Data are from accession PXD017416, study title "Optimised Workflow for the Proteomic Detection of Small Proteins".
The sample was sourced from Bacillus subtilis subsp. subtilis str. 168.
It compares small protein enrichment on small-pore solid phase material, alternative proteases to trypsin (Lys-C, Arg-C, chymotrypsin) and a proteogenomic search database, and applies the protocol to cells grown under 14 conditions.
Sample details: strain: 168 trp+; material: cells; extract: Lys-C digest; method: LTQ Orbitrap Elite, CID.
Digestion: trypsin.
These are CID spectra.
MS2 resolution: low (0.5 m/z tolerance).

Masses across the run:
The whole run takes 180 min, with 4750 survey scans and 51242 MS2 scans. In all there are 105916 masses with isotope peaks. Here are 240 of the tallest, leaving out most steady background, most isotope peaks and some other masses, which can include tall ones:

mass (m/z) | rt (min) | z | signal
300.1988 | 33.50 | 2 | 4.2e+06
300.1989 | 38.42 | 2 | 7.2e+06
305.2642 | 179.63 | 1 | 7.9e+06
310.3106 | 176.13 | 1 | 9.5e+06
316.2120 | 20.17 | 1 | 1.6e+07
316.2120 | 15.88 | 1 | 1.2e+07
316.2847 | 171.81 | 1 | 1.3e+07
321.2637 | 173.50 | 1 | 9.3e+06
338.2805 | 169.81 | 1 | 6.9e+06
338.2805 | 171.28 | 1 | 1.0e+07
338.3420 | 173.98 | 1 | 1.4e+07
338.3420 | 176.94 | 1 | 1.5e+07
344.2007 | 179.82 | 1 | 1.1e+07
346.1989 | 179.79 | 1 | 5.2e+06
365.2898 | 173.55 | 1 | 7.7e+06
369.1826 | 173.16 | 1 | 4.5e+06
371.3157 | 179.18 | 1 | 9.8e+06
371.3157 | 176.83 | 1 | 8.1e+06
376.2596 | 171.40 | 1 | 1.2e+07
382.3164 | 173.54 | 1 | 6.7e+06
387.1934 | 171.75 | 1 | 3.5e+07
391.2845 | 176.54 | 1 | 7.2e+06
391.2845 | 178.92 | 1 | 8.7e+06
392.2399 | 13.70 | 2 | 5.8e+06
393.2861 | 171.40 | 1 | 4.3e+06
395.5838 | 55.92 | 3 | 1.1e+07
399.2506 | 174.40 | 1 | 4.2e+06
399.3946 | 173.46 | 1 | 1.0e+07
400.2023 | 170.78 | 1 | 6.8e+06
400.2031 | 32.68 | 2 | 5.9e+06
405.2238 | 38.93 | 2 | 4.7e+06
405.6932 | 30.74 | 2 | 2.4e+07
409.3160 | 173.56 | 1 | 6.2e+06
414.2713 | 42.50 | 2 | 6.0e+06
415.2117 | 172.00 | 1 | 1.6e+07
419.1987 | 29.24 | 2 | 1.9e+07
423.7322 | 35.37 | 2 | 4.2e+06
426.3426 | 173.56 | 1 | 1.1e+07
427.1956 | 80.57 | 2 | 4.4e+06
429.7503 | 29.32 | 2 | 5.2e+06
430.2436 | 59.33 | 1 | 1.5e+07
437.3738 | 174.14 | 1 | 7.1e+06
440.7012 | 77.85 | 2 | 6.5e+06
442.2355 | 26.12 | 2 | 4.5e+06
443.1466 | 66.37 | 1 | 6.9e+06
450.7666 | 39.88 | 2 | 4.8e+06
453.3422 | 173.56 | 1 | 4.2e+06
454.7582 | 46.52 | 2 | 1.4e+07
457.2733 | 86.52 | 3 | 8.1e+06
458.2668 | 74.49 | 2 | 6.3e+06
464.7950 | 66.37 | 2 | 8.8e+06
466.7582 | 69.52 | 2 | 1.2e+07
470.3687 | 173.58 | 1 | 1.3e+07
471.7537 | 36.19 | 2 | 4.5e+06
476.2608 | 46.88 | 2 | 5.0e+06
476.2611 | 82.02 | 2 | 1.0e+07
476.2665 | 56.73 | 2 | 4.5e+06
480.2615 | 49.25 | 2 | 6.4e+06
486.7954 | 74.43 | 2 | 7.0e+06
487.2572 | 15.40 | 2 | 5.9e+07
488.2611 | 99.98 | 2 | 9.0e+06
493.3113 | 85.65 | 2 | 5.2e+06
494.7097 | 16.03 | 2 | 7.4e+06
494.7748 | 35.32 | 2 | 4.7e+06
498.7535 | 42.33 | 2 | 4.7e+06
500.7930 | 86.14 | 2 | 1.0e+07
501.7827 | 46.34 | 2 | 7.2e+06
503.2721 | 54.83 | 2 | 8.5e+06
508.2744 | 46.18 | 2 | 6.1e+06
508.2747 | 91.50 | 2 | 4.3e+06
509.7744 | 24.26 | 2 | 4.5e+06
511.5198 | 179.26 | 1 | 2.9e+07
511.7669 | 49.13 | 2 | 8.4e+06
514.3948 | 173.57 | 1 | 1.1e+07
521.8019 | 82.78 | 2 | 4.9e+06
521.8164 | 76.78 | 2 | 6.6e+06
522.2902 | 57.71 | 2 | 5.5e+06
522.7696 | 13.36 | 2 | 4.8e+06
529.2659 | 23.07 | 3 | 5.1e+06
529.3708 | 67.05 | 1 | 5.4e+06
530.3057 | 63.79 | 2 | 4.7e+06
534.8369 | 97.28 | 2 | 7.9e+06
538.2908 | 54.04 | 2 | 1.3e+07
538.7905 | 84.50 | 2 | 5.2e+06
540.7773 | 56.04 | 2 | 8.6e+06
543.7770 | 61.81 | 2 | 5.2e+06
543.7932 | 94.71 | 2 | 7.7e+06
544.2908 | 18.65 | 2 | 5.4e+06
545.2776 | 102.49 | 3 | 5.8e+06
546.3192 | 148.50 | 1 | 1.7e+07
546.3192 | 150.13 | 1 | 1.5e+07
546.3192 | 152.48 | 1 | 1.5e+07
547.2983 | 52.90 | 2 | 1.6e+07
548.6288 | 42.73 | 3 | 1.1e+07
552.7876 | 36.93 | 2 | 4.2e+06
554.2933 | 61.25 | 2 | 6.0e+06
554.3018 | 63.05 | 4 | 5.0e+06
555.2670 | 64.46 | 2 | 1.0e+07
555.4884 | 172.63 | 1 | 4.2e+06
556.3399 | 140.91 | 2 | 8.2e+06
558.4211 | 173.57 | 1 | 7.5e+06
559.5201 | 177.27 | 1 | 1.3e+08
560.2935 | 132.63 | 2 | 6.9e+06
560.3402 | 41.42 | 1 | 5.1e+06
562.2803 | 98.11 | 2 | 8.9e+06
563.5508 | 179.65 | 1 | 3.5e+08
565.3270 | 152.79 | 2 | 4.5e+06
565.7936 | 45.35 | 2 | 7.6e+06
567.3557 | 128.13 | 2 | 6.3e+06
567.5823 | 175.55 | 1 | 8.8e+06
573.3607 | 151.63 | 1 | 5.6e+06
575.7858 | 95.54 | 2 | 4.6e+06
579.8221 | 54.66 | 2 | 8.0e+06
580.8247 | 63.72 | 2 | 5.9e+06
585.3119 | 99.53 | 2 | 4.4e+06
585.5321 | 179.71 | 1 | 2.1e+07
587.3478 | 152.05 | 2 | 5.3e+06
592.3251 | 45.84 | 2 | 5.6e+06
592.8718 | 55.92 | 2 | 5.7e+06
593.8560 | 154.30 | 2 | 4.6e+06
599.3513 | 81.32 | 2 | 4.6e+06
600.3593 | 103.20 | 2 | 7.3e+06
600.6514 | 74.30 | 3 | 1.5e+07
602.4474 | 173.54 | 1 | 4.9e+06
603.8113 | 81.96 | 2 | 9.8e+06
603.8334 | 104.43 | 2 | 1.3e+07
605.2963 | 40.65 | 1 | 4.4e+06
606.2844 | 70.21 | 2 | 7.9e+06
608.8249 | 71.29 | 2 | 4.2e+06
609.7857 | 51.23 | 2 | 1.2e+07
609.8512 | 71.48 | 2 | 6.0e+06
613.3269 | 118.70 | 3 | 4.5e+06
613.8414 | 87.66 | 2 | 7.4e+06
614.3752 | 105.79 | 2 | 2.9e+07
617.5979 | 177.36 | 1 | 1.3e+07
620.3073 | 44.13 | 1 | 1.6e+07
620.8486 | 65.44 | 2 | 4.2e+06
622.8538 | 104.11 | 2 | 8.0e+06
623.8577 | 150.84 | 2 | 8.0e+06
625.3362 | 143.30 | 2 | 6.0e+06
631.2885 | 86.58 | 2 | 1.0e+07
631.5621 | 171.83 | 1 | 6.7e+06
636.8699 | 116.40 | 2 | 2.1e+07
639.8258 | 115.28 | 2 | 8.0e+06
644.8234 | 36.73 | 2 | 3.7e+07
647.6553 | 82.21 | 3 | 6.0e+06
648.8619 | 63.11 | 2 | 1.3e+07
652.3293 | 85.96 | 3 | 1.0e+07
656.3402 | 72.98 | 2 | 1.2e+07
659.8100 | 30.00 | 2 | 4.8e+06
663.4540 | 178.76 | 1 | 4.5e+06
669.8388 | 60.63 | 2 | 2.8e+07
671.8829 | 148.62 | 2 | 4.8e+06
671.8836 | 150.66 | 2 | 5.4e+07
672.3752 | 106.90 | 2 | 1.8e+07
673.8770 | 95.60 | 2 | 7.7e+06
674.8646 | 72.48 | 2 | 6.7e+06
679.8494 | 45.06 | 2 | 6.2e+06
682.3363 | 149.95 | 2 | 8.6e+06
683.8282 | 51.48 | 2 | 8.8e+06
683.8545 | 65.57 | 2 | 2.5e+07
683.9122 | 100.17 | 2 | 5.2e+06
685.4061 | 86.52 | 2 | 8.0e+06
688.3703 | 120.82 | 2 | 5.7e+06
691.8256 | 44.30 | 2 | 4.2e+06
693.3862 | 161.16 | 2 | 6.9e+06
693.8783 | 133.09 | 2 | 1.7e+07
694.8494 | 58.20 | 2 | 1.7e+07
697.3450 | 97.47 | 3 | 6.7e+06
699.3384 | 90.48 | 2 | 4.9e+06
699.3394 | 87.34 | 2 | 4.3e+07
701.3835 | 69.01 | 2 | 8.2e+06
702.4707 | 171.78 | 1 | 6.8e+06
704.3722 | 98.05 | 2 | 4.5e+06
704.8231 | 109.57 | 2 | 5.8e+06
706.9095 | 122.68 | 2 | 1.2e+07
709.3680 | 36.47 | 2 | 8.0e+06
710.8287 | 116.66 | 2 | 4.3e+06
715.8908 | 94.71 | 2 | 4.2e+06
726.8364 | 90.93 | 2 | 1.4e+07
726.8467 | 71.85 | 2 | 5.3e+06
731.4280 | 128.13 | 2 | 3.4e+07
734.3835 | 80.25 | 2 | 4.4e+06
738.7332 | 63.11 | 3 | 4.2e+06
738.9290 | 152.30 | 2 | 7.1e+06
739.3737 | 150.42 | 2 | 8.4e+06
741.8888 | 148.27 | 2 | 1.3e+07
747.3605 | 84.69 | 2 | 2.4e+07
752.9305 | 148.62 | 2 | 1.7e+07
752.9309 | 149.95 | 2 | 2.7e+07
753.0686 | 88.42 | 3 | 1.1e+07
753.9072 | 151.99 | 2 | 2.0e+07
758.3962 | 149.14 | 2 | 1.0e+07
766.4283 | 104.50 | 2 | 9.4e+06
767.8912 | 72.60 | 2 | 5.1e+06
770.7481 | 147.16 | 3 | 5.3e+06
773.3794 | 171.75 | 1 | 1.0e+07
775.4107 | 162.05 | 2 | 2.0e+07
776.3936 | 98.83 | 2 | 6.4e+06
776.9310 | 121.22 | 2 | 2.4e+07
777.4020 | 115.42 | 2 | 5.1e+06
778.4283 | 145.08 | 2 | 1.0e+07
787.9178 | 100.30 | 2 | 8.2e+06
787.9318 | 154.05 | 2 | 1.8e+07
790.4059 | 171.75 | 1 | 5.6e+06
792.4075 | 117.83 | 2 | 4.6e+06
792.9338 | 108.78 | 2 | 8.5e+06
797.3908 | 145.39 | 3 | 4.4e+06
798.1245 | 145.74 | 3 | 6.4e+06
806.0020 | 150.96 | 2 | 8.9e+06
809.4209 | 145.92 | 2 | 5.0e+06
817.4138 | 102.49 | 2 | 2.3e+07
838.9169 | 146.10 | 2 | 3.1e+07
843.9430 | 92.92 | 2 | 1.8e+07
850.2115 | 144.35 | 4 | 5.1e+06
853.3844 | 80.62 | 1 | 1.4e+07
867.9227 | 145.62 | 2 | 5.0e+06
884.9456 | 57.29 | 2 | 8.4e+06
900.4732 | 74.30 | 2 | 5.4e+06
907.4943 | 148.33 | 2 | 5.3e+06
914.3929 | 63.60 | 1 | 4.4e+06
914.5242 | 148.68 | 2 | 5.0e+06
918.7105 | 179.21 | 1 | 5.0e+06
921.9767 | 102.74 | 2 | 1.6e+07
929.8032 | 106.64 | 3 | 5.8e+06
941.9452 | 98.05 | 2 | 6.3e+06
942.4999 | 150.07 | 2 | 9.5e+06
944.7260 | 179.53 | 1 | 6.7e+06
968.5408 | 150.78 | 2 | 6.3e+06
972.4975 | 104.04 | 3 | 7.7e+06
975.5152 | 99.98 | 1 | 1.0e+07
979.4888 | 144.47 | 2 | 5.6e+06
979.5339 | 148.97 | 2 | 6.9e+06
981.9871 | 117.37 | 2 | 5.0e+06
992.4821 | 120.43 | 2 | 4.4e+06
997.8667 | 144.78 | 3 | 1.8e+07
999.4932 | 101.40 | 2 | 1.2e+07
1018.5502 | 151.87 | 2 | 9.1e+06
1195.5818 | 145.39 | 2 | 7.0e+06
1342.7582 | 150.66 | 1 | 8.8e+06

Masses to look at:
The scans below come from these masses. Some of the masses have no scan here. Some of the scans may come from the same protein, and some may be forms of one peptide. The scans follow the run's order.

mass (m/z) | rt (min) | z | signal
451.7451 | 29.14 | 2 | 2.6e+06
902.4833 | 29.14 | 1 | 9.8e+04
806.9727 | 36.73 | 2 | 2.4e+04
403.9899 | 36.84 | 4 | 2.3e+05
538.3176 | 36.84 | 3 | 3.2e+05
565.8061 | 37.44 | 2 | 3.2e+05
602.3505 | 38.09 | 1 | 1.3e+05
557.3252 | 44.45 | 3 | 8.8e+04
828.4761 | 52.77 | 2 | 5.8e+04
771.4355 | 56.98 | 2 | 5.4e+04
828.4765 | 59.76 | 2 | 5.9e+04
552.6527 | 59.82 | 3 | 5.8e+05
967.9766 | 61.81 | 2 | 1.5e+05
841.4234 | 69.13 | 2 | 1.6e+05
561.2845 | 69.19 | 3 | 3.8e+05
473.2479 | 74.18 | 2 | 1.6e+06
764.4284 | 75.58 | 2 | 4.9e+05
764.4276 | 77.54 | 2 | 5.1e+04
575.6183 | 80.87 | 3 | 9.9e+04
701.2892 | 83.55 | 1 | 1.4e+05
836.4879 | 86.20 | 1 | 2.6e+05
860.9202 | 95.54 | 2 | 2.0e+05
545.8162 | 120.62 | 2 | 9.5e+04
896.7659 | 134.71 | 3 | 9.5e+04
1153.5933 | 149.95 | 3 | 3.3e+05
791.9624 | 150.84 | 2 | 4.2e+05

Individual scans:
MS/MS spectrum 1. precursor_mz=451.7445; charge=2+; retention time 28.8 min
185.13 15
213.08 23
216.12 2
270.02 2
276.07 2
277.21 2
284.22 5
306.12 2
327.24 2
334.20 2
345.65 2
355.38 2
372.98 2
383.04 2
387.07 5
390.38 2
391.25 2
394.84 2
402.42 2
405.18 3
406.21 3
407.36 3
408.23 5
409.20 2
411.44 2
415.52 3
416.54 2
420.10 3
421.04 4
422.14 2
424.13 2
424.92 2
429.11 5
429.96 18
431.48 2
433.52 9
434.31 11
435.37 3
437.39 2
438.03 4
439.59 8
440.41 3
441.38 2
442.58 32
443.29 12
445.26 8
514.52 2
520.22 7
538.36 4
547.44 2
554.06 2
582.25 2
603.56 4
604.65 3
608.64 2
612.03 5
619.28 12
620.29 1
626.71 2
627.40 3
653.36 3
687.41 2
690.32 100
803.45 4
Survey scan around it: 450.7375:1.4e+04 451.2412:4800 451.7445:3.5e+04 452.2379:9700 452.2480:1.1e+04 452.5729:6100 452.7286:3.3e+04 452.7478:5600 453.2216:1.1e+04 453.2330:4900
Interpretation: VLAVDEEK
Probability: 99%
Source protein: General stress protein 13 (yugI, P80870)
Identified fragments: 185.13 (a2) | 213.08 (b2) | 276.07 (y2) | 284.22 (b3) | 405.18 (y3) | 442.58 (p-H2O++) | 520.22 (y4) | 619.28 (y5) | 620.29 (y5 iso1) | 627.40 (b6) | 690.32 (y6) | 803.45 (y7)

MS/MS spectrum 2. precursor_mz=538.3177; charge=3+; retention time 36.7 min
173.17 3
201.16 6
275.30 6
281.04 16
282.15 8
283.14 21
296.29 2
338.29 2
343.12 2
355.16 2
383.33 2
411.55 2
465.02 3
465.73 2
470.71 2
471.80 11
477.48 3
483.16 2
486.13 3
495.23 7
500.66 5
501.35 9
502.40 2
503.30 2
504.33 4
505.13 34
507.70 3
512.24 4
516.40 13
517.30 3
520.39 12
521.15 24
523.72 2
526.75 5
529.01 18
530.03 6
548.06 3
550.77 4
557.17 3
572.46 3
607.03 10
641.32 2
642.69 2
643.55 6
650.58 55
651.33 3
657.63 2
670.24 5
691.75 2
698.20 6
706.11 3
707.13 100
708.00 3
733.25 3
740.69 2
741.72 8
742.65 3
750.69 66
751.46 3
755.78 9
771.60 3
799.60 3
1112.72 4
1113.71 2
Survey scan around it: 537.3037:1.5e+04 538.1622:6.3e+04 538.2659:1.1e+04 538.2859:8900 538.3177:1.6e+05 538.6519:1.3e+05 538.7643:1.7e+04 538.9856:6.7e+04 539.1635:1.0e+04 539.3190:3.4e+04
Interpretation: ISLSIRATQAAPEKK
Probability: 99%
Source protein: General stress protein 13 (yugI, P80870)
Identified fragments: 173.17 (a2) | 201.16 (b2) | 275.30 (y2) | 296.29 (b3-H2O) | 471.80 (y13+++) | 501.35 (y4) | 502.40 (y4 iso1) | 521.15 (b10++) | 557.17 (b11++) | 572.46 (y5) | 607.03 (y11++) | 643.55 (y6) | 650.58 (y12++) | 707.13 (y13++) | 741.72 (y14-H2O++ or b7) | 750.69 (y14++) | 771.60 (y7) | 1112.72 (b11) | 1113.71 (b11 iso1)

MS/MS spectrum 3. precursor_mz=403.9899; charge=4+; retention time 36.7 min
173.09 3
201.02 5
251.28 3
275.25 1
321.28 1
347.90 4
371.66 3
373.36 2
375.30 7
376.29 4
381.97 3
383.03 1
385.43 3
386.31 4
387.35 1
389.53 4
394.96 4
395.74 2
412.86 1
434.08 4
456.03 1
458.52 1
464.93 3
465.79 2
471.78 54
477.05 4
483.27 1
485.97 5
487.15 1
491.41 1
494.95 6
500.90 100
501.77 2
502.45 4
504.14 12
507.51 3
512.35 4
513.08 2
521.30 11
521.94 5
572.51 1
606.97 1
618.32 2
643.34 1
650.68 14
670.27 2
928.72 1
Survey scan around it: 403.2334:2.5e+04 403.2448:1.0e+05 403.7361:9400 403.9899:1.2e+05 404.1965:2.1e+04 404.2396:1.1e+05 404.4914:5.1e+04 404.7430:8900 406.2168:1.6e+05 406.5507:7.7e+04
The same neutral mass as scan 2, at another charge and at about the same time. The peaks in common include scan 2's b2, b10++, y12++ and y13+++.
Interpretation: ISLSIRATQAAPEKK
Probability: 99%
Source protein: General stress protein 13 (yugI, P80870)
Identified fragments: 173.09 (a2) | 201.02 (b2) | 251.28 (y4++) | 434.08 (y12+++) | 471.78 (y13+++) | 485.97 (b9++) | 500.90 (y14+++) | 512.35 (b10-H2O++) | 521.30 (b10++) | 650.68 (y12++)

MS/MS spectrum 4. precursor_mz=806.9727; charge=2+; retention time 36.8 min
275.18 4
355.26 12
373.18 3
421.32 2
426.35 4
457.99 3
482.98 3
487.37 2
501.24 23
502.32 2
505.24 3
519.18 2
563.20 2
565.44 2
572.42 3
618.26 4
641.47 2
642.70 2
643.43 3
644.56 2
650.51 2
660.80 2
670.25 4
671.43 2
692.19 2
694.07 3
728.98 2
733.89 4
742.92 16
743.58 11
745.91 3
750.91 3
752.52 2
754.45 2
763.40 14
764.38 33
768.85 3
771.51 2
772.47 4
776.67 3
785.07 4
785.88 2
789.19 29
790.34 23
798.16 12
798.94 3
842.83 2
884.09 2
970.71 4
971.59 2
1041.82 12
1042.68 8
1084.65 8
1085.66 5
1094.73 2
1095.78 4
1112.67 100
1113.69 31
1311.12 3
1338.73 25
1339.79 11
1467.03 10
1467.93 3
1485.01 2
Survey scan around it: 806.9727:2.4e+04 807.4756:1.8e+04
The same neutral mass as scan 2, in a different charge state and at about the same time. The peaks in common include scan 2's b11, y2, y4, y5, y6 and y7.
Interpretation: ISLSIRATQAAPEKK
Probability: 99%
Source protein: General stress protein 13 (yugI, P80870)
Identified fragments: 275.18 (y2) | 373.18 (a4) | 501.24 (y4) | 502.32 (y4 iso1) | 572.42 (y5) | 643.43 (y6) | 754.45 (y7-NH3) | 771.51 (y7) | 798.16 (p-H2O++) | 970.71 (b9) | 971.59 (b9 iso1) | 1041.82 (b10) | 1042.68 (b10 iso1) | 1084.65 (a11) | 1095.78 (b11-NH3) | 1112.67 (b11) | 1113.69 (b11 iso1) | 1338.73 (b13) | 1339.79 (b13 iso1) | 1467.03 (b14) | 1467.93 (b14 iso1)

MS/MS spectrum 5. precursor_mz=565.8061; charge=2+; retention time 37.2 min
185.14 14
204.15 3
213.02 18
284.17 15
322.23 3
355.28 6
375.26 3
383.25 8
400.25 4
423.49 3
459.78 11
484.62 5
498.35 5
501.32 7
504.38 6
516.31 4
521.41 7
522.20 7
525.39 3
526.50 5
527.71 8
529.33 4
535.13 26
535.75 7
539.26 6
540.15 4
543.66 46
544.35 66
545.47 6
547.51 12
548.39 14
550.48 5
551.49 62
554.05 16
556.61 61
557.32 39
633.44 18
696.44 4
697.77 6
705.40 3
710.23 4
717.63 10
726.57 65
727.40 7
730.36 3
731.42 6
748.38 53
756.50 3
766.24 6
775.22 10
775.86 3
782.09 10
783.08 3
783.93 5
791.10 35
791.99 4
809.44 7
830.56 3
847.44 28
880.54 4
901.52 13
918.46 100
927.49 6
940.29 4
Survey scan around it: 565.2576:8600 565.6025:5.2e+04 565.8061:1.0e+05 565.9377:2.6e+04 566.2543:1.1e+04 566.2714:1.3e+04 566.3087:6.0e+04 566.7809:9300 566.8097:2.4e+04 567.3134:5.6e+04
Against scan 1, the neutral mass is about 228.12 Da heavier. Shared peaks include that scan's b2 and b3. Shifted by that mass: that scan's y2 to 504.38 (y4 here), y3 to 633.44 (y5 here), y4 to 748.38 (y6 here), y5 to 847.44 (y7 here), y6 to 918.46 (y8 here).
Interpretation: VLAVDEEK(+43.01)GK
Probability: 90%
Source protein: General stress protein 13 (yugI, P80870)
Identified fragments: 185.14 (a2) | 204.15 (y2) | 213.02 (b2) | 284.17 (b3) | 355.28 (a4) | 375.26 (y3) | 383.25 (b4) | 459.78 (y8++) | 498.35 (b5) | 504.38 (y4) | 516.31 (y9++) | 556.61 (p-H2O++) | 633.44 (y5) | 730.36 (y6-H2O) | 731.42 (y6-NH3) | 748.38 (y6) | 756.50 (b7) | 847.44 (y7) | 901.52 (y8-NH3) | 918.46 (y8) | 927.49 (b8)

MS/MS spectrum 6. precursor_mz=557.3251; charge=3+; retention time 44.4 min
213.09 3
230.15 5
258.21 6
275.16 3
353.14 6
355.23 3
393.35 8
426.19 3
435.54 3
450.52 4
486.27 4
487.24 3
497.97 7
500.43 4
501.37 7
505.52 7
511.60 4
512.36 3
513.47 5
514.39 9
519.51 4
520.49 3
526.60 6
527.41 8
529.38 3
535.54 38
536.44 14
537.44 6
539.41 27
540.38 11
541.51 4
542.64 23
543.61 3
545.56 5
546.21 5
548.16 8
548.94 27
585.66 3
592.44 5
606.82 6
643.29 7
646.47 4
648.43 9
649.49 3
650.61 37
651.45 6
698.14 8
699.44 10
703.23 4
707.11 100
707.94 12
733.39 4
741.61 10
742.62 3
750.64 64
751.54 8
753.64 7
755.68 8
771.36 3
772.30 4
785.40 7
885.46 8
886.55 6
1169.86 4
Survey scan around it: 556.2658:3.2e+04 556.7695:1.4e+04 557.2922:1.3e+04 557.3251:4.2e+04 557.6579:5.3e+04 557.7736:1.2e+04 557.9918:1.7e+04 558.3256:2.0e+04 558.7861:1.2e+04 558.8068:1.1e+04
Against scan 2, the neutral mass is about 57.02 Da heavier. The peaks in common include scan 2's y2, y4, y6, y7, y11++, y12++, y13++ and y14++. Moved by the same mass: scan 2's b11 to 1169.86.
Interpretation: (+57.02)-ISLSIRATQAAPEKK
Probability: 80%
Source protein: General stress protein 13 (yugI, P80870), if the peptide is right
Identified fragments: 230.15 (a2) | 275.16 (y2) | 450.52 (b8++) | 501.37 (y4) | 514.39 (b9++) | 606.82 (y11++) | 643.29 (y6) | 650.61 (y12++) | 699.44 (a6) | 707.11 (y13++) | 741.61 (y14-H2O++) | 750.64 (y14++) | 771.36 (y7) | 1169.86 (b11)

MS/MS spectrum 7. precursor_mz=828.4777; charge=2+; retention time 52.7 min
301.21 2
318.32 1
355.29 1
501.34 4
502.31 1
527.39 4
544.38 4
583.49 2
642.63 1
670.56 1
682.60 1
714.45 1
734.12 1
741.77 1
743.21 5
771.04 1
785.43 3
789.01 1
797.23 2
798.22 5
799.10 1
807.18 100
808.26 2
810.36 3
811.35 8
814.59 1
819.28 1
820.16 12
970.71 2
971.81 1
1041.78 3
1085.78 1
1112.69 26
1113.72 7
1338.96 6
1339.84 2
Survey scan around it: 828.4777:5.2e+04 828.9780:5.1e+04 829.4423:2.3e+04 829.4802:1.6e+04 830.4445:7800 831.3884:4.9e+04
Against scan 2, this peptide measures about 43.01 Da heavier. Recurring here: that scan's b11. Moved by the same mass: scan 2's y2 to 318.32, y4 to 544.38.
Interpretation: ISLSIRATQAAPEK(+43.01)K
Probability: 75%
Competing matches: ISLSIRATQAAPEKK(+43.01), 15%
Localization is not certain.
Source protein: General stress protein 13 (yugI, P80870)
Identified fragments for the first candidate: 318.32 (y2) | 527.39 (y4-NH3) | 544.38 (y4) | 670.56 (b6) | 970.71 (b9) | 971.81 (b9 iso1) | 1041.78 (b10) | 1112.69 (b11) | 1113.72 (b11 iso1) | 1338.96 (b13) | 1339.84 (b13 iso1)

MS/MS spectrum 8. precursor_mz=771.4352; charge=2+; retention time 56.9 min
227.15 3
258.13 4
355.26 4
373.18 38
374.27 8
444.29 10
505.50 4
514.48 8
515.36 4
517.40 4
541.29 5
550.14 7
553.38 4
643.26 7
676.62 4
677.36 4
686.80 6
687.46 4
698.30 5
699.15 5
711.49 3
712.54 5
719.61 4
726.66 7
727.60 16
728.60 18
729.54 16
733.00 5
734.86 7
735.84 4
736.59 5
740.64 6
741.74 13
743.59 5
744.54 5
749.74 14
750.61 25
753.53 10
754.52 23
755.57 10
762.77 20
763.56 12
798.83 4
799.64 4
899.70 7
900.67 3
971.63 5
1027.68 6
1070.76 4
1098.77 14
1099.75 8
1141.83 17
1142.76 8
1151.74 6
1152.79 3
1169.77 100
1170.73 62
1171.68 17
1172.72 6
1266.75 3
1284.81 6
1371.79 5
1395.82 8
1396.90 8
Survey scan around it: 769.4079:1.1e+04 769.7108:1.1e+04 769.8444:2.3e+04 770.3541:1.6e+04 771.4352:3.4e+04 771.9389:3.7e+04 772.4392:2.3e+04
Interpretation: (+57.02)-ISLSIRATQAAPEK
Probability: 85%
Source protein: General stress protein 13 (yugI, P80870)
Identified fragments: 355.26 (y3-H2O) | 373.18 (y3) | 374.27 (y3 iso1) | 444.29 (y4) | 514.48 (b9++) | 553.38 (b5-H2O) | 727.60 (b6) | 744.54 (y7) | 762.77 (p-H2O++) | 899.70 (b8) | 900.67 (b8 iso1) | 971.63 (y9) | 1027.68 (b9) | 1070.76 (a10) | 1098.77 (b10) | 1099.75 (b10 iso1) | 1151.74 (b11-H2O) | 1169.77 (b11) | 1170.73 (b11 iso1) | 1284.81 (y12) | 1371.79 (y13) | 1395.82 (b13)

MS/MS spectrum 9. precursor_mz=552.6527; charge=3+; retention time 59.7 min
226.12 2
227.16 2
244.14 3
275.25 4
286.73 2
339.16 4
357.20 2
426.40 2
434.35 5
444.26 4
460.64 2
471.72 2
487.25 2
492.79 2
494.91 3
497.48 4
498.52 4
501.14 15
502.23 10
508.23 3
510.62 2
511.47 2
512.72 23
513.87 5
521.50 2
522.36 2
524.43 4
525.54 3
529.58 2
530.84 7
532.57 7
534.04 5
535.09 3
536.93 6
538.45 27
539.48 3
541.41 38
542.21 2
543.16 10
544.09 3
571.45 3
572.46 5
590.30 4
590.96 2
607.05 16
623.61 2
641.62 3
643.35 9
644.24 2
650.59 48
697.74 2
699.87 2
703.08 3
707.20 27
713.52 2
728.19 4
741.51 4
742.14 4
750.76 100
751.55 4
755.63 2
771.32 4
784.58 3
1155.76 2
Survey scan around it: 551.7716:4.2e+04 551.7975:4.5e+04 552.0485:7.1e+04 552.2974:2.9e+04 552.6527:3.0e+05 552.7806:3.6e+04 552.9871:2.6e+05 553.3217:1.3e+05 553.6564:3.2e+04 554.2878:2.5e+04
Compared with scan 2, this peptide measures about 43.01 Da heavier. Recurring here: scan 2's y4, y5, y6, y7, y11++, y12++, y13++ and y14++. Moved by the same mass: that scan's b2 to 244.14, b11 to 1155.76.
Interpretation: (+43.01)-ISLSIRATQAAPEKK
Probability: 85%
Source protein: General stress protein 13 (yugI, P80870)
Identified fragments: 226.12 (b2-H2O) | 244.14 (b2) | 275.25 (y2) | 444.26 (b4) | 501.14 (y4) | 541.41 (y10-H2O++) | 543.16 (b10++) | 572.46 (y5) | 607.05 (y11++) | 643.35 (y6) | 644.24 (y6 iso1) | 650.59 (y12++) | 707.20 (y13++) | 713.52 (b6) | 750.76 (y14++) | 755.63 (b14++) | 771.32 (y7) | 784.58 (b7) | 1155.76 (b11)

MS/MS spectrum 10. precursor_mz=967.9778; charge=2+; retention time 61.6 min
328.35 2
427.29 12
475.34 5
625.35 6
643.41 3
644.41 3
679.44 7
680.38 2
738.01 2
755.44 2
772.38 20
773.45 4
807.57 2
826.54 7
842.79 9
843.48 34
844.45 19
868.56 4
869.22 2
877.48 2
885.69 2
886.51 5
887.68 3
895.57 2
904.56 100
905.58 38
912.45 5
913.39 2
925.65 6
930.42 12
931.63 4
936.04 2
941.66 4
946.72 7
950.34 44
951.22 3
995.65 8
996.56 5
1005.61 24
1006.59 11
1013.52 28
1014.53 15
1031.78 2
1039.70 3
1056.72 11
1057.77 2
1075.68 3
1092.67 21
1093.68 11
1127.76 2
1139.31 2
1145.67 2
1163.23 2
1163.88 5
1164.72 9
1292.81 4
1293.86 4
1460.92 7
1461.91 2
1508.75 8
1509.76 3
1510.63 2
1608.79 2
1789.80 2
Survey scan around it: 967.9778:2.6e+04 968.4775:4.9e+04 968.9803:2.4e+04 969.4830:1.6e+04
Interpretation: (+57.02)-AAQVSEEASTPQGFNTLK
Probability: 75%
Source protein: General stress protein 13 (yugI, P80870), if the peptide is right
Identified fragments: 328.35 (b3) | 427.29 (b4) | 475.34 (y4) | 625.35 (b6-H2O) | 643.41 (b6) | 679.44 (y6) | 680.38 (y6 iso1) | 755.44 (b7-NH3) | 772.38 (b7) | 773.45 (b7 iso1) | 807.57 (y7) | 826.54 (b8-NH3) | 843.48 (b8) | 844.45 (b8 iso1) | 868.56 (y16++) | 886.51 (y8-H2O) | 887.68 (y8-H2O iso1) | 904.56 (y8) | 905.58 (y8 iso1) | 912.45 (b9-H2O) | 930.42 (b9) | 1005.61 (y9) | 1006.59 (y9 iso1) | 1013.52 (b10-H2O) | 1075.68 (y10-NH3) | 1092.67 (y10) | 1093.68 (y10 iso1) | 1145.67 (y11-H2O) | 1292.81 (y12) | 1460.92 (b14) | 1461.91 (b14 iso1) | 1508.75 (y14) | 1509.76 (y14 iso1)

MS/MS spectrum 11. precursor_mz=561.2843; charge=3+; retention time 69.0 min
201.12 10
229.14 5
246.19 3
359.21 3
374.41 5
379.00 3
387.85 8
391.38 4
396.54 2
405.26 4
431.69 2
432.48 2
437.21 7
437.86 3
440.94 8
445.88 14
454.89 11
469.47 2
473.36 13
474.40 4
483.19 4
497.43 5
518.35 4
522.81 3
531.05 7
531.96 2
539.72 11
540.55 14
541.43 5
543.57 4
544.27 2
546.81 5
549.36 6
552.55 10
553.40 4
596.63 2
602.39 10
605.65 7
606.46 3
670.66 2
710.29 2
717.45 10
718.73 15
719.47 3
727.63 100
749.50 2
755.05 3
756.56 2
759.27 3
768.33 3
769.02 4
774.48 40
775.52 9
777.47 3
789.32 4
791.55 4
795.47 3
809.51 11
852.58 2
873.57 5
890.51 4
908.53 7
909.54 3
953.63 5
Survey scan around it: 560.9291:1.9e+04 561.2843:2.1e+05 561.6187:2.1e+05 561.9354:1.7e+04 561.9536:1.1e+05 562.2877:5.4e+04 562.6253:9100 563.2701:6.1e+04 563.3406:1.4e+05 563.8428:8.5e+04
Interpretation: DINEHLSVGDEVQVK
Probability: 99%
Source protein: General stress protein 13 (yugI, P80870)
Identified fragments: 201.12 (a2) | 229.14 (b2) | 246.19 (y2) | 374.41 (y3) | 387.85 (y7++) | 405.26 (b7++) | 445.88 (b8-H2O++) | 454.89 (b8++) | 473.36 (y4) | 474.40 (y4 iso1) | 602.39 (y5) | 717.45 (y6) | 727.63 (y13++) | 774.48 (y7) | 775.52 (y7 iso1) | 809.51 (b7) | 873.57 (y8) | 890.51 (b8-H2O) | 908.53 (b8) | 909.54 (b8 iso1)

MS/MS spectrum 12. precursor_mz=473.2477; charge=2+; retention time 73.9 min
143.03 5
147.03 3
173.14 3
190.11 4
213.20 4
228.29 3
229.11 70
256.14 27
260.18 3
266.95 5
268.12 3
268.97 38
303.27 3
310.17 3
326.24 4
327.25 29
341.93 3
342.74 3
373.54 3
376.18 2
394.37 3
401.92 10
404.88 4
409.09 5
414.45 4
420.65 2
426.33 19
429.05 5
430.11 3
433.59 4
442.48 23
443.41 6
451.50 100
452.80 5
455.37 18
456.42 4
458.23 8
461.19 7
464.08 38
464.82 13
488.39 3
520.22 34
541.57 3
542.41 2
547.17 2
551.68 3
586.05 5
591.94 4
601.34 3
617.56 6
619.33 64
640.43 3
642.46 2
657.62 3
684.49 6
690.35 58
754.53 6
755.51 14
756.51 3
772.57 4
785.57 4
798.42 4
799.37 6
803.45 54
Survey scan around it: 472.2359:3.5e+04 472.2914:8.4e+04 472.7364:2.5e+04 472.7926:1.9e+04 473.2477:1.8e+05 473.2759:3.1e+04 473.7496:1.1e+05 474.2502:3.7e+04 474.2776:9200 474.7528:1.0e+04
Against scan 1, the neutral mass is about 43.01 Da heavier. Shared peaks include that scan's y4, y5, y6 and y7. Moved by the same mass: scan 1's b2 to 256.14, b3 to 327.25.
Interpretation: (+43.01)-VLAVDEEK
Probability: 80%
Source protein: General stress protein 13 (yugI, P80870), if the peptide is right
Identified fragments: 143.03 (b1) | 147.03 (y1) | 256.14 (b2) | 327.25 (b3) | 426.33 (b4) | 464.08 (p-H2O++) | 520.22 (y4) | 601.34 (y5-H2O) | 619.33 (y5) | 690.35 (y6) | 799.37 (b7) | 803.45 (y7)

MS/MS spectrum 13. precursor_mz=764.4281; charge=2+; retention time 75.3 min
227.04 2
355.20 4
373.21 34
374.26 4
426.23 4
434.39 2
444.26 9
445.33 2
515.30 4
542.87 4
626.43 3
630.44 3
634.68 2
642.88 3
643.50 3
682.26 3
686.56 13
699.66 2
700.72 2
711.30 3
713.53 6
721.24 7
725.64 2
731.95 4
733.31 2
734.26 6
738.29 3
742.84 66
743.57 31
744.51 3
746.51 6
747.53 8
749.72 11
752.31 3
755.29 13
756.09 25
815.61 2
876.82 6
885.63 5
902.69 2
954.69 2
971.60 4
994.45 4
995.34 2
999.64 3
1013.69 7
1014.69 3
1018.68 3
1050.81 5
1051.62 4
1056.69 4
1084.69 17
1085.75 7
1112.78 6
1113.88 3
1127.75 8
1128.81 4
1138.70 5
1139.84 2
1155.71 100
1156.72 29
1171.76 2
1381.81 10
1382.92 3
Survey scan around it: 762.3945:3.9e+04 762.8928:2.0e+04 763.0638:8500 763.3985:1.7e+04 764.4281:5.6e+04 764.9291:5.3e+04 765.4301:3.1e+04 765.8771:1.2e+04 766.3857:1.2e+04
Compared with scan 8, the neutral mass is about 14.01 Da lighter. Shared peaks include that scan's y3 and y9. Moved by the same mass: scan 8's b6 to 713.53, b8 to 885.63, b9 to 1013.69, b11 to 1155.71, b13 to 1381.81.
Interpretation: (+43.01)-ISLSIRATQAAPEK
Probability: 90%
Source protein: General stress protein 13 (yugI, P80870)
Identified fragments: 355.20 (y3-H2O) | 373.21 (y3) | 374.26 (y3 iso1) | 444.26 (y4 or b4) | 515.30 (y5) | 626.43 (y6-NH3) | 643.50 (y6) | 686.56 (y13++) | 713.53 (b6) | 755.29 (p-H2O++) | 815.61 (y8) | 885.63 (b8) | 971.60 (y9) | 1013.69 (b9) | 1014.69 (b9 iso1) | 1056.69 (a10) | 1084.69 (y10 or b10) | 1127.75 (a11) | 1138.70 (b11-NH3) | 1139.84 (b11-NH3 iso1) | 1155.71 (b11) | 1156.72 (b11 iso1) | 1171.76 (y11) | 1381.81 (b13) | 1382.92 (b13 iso1)

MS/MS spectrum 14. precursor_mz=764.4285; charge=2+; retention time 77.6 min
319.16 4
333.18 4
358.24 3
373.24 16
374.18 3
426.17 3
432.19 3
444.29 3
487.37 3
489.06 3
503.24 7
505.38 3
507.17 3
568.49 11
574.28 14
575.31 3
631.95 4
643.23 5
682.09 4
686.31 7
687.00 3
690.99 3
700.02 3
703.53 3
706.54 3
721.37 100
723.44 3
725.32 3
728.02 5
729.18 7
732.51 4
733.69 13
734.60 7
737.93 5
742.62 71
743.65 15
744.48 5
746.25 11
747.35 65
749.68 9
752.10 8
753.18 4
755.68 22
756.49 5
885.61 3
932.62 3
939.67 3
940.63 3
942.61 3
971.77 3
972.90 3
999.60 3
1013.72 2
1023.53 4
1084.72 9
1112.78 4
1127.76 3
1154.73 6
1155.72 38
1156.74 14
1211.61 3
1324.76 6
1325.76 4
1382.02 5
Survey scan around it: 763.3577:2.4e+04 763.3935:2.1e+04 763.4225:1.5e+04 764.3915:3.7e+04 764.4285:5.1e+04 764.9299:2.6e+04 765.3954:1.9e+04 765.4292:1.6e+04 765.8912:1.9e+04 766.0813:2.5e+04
Same precursor as scan 13, but 2 min later. Shared peaks include that scan's b8, b9, b11 and y3.
Interpretation: (+43.01)-ISLSIRATQAAPEK
Probability: 85%
Source protein: General stress protein 13 (yugI, P80870)
Identified fragments: 373.24 (y3) | 374.18 (y3 iso1) | 755.68 (p-H2O++) | 885.61 (b8) | 1013.72 (b9) | 1084.72 (y10 or b10) | 1127.76 (a11) | 1154.73 (y11-NH3) | 1155.72 (b11) | 1156.74 (b11 iso1)

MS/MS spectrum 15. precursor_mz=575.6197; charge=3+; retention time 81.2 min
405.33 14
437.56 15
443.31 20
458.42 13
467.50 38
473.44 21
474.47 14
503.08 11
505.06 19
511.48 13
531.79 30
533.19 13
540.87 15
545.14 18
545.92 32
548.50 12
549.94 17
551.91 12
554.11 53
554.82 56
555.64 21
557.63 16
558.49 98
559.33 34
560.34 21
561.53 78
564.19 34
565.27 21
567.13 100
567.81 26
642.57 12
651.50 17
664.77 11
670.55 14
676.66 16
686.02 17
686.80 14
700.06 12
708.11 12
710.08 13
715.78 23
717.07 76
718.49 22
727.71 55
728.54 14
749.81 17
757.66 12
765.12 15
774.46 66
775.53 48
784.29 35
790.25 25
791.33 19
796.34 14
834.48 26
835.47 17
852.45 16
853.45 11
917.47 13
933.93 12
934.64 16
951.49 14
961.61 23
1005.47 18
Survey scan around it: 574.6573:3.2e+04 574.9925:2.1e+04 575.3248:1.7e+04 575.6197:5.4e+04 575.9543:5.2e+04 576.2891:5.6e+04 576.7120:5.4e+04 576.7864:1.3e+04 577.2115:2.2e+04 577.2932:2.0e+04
Against scan 11, this peptide measures about 43.01 Da heavier. Shared peaks include scan 11's y4, y7 and y13++. Moved by the same mass: scan 11's b7 to 852.45, b8 to 951.49.
Interpretation: (+43.01)-DINEHLSVGDEVQVK
Probability: 75%
Source protein: General stress protein 13 (yugI, P80870), if the peptide is right
Identified fragments: 437.56 (y8++) | 467.50 (b8-H2O++) | 473.44 (y4) | 505.06 (b9++) | 670.55 (y12++) | 676.66 (b12++) | 727.71 (y13++) | 774.46 (y7) | 784.29 (y14++) | 790.25 (b14++) | 852.45 (b7) | 853.45 (b7 iso1) | 951.49 (b8)

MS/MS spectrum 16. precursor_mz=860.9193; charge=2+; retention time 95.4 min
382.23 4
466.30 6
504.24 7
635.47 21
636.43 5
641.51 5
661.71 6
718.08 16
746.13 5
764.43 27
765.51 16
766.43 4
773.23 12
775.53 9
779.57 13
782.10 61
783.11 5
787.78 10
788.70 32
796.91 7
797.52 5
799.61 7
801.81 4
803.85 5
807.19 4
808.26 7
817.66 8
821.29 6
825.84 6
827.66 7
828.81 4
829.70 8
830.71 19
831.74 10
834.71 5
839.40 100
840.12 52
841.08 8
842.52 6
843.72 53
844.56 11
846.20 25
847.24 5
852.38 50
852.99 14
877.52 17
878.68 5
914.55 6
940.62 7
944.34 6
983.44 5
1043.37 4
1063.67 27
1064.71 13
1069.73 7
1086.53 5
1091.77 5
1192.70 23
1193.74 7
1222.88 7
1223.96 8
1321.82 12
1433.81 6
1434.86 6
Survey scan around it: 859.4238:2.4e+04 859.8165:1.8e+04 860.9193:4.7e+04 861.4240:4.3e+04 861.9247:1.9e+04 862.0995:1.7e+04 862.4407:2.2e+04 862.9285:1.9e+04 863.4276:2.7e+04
Interpretation: (+43.01)-DKLEEWIEMSNRK
Probability: 75%
Competing matches: DK(+43.01)LEEWIEMSNRK, 10%
Localization is not certain.
Source protein: General stress protein 13 (yugI, P80870)
Identified fragments for the first candidate: 382.23 (b3-H2O) | 504.24 (y4) | 635.47 (y5) | 636.43 (y5 iso1) | 641.51 (b5-NH3) | 718.08 (y11++) | 764.43 (y6) | 765.51 (y6 iso1) | 773.23 (y12-H2O++) | 782.10 (y12++) | 852.38 (p-H2O++) | 877.52 (y7) | 878.68 (y7 iso1) | 940.62 (b7-NH3) | 1063.67 (y8) | 1064.71 (y8 iso1) | 1069.73 (b8-NH3) | 1086.53 (b8) | 1192.70 (y9) | 1193.74 (y9 iso1) | 1321.82 (y10) | 1434.86 (y11)

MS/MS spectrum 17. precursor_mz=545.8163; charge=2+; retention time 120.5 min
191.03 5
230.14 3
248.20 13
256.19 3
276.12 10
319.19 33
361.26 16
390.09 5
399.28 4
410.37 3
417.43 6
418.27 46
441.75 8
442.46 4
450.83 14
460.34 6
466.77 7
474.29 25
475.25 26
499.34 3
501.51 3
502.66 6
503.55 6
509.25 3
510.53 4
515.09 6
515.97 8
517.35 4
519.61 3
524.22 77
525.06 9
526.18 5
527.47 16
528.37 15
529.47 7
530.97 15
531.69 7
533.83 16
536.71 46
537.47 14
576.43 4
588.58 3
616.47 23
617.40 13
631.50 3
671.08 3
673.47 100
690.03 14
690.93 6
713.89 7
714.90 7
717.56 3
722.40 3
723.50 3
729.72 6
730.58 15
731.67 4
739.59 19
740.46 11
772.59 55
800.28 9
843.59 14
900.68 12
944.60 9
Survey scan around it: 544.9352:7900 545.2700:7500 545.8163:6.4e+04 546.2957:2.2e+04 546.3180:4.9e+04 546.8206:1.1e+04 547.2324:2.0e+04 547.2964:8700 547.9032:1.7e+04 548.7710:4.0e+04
Interpretation: (+43.01)-FQVGAALLTK
Probability: 90%
Source protein: Cytidine deaminase (cdd, P19079)
Identified fragments: 191.03 (b1) | 230.14 (y2-H2O) | 248.20 (y2) | 319.19 (b2) | 361.26 (y3) | 418.27 (b3) | 450.83 (y9++) | 474.29 (y4) | 475.25 (b4) | 527.47 (y5-H2O) | 536.71 (p-H2O++) | 616.47 (y6) | 617.40 (b6) | 673.47 (y7) | 730.58 (b7) | 731.67 (b7 iso1) | 772.59 (y8) | 843.59 (b8) | 900.68 (y9) | 944.60 (b9)

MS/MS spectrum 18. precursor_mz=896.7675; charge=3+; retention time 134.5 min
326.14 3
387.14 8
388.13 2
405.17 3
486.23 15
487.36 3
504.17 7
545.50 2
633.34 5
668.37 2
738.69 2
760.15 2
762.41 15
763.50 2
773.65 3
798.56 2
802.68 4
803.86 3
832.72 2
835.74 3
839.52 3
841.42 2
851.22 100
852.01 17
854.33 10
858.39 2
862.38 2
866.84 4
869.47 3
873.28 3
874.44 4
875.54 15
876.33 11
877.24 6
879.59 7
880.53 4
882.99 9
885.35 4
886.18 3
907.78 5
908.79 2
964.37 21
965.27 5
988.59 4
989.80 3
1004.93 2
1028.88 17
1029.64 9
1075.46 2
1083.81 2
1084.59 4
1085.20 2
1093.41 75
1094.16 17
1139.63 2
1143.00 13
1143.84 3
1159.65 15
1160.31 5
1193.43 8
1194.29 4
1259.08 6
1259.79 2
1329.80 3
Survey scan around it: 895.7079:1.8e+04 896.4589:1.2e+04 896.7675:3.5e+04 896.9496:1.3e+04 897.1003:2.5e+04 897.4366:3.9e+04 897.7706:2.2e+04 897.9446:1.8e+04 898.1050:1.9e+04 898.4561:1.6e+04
Interpretation: (+43.01)-EMTVEELLPGAFSSEDLHDERKL
Probability: 90%
Source protein: Cytidine deaminase (cdd, P19079)
Identified fragments: 387.14 (b3-H2O) | 388.13 (b3-H2O iso1) | 405.17 (b3) | 486.23 (b4-H2O) | 487.36 (b4-H2O iso1) | 504.17 (b4) | 545.50 (y4) | 633.34 (b5) | 738.69 (y12++) | 762.41 (b6) | 763.50 (b6 iso1) | 802.68 (y14++) | 851.22 (y15++) | 875.54 (b7) | 907.78 (y16++) | 964.37 (y17++) | 988.59 (b8) | 1028.88 (y18++) | 1093.41 (y19++) | 1143.00 (y20++) | 1193.43 (y21++)

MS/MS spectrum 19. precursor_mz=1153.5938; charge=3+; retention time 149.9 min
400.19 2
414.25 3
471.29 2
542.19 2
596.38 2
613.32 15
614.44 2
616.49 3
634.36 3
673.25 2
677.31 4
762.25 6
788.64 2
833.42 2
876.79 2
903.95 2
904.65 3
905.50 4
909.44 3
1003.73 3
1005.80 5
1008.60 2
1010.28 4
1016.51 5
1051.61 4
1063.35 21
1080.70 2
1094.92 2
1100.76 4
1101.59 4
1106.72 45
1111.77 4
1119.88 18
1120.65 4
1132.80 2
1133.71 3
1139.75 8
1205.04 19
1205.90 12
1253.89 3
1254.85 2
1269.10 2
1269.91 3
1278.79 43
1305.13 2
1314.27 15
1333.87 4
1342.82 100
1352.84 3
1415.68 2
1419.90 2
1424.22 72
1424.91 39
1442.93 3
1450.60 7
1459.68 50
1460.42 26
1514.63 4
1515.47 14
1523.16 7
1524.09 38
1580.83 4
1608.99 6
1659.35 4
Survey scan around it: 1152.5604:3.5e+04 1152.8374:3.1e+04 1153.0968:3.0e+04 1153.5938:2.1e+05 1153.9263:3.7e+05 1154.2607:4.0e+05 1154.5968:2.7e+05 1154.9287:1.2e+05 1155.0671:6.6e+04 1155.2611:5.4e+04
Interpretation: (+43.01)-VTGLQAYGAFVALDEETQGLVHISEVTHGFVK
Probability: 35%
Source protein: General stress protein 13 (yugI, P80870), if the peptide is right
Identified fragments: 414.25 (b4) | 542.19 (b5) | 596.38 (b6-NH3) | 613.32 (b6) | 614.44 (b6 iso1) | 833.42 (b8) | 904.65 (b9) | 1005.80 (y18++) | 1051.61 (b10) | 1063.35 (y19++) | 1106.72 (y31+++) | 1119.88 (y20++) | 1205.04 (y22++) | 1352.84 (y12) | 1424.22 (y26++) | 1459.68 (y27++)

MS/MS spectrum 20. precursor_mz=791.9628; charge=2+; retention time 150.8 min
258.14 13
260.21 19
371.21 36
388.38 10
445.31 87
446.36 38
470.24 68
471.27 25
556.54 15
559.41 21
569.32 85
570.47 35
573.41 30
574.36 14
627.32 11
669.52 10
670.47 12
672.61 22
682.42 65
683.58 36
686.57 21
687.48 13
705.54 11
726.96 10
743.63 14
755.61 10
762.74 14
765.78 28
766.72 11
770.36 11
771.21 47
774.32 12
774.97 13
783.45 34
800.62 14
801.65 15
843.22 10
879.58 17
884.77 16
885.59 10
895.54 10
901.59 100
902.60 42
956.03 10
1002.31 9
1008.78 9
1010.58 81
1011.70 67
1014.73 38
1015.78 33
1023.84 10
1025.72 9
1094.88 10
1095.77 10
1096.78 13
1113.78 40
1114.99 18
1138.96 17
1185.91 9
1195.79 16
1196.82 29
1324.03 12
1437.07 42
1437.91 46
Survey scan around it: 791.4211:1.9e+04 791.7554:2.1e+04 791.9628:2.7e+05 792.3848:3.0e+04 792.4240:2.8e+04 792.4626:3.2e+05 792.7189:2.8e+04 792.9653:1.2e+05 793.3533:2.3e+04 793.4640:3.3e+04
Interpretation: (+43.01)-DVIVVLTNLQGQIK
Probability: 90%
Source protein: Cytidine deaminase (cdd, P19079)
Identified fragments: 258.14 (b2) | 260.21 (y2) | 371.21 (b3) | 388.38 (y3) | 445.31 (y4) | 470.24 (b4) | 471.27 (b4 iso1) | 569.32 (b5) | 570.47 (b5 iso1) | 573.41 (y5) | 574.36 (y5 iso1) | 669.52 (y6-NH3) | 682.42 (b6) | 683.58 (b6 iso1) | 686.57 (y6) | 800.62 (y7) | 879.58 (b8-H2O) | 901.59 (y8) | 902.60 (y8 iso1) | 1010.58 (b9) | 1014.73 (y9) | 1113.78 (y10) | 1195.79 (b11 or y11-NH3)

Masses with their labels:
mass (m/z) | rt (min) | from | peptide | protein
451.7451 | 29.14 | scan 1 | VLAVDEEK | yugI
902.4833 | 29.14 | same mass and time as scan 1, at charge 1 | VLAVDEEK | yugI
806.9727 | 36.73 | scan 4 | ISLSIRATQAAPEKK | yugI
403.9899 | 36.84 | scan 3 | ISLSIRATQAAPEKK | yugI
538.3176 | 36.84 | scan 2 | ISLSIRATQAAPEKK | yugI
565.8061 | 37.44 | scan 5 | VLAVDEEK(+43.01)GK | yugI
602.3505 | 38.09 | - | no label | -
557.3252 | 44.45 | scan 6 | (+57.02)-ISLSIRATQAAPEKK (uncertain) | yugI, if the peptide is right
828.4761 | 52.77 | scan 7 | ISLSIRATQAAPEK(+43.01)K (site uncertain) | yugI
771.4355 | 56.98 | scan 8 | (+57.02)-ISLSIRATQAAPEK | yugI
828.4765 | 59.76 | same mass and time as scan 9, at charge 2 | (+43.01)-ISLSIRATQAAPEKK | yugI
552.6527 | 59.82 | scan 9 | (+43.01)-ISLSIRATQAAPEKK | yugI
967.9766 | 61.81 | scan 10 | (+57.02)-AAQVSEEASTPQGFNTLK (uncertain) | yugI, if the peptide is right
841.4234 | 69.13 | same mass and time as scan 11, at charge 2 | DINEHLSVGDEVQVK | yugI
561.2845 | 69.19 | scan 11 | DINEHLSVGDEVQVK | yugI
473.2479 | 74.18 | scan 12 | (+43.01)-VLAVDEEK (uncertain) | yugI, if the peptide is right
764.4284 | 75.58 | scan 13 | (+43.01)-ISLSIRATQAAPEK | yugI
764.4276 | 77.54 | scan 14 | (+43.01)-ISLSIRATQAAPEK | yugI
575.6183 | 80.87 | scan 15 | (+43.01)-DINEHLSVGDEVQVK (uncertain) | yugI, if the peptide is right
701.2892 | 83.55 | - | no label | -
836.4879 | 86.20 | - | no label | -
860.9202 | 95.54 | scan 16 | (+43.01)-DKLEEWIEMSNRK (site uncertain) | yugI
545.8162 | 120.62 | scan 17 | (+43.01)-FQVGAALLTK | cdd
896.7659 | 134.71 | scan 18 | (+43.01)-EMTVEELLPGAFSSEDLHDERKL | cdd
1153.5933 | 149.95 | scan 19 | (+43.01)-VTGLQAYGAFVALDEETQGLVHISEVTHGFVK (only a guess) | yugI, if the peptide is right
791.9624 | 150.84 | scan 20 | (+43.01)-DVIVVLTNLQGQIK | cdd

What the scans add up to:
- Scans 1, 2, 3, 4, 5, 7, 8, 9, 11, 13, 14 and 16: 6 peptides of General stress protein 13 (yugI, P80870). These scans cover residues 47-86 and 113-125 of its 130 residues. Scans 6, 10, 12, 15 and 19 may belong here too.
- Scans 17, 18 and 20: 3 peptides of Cytidine deaminase (cdd, P19079). These scans cover residues 24-33 and 100-136 of its 136 residues.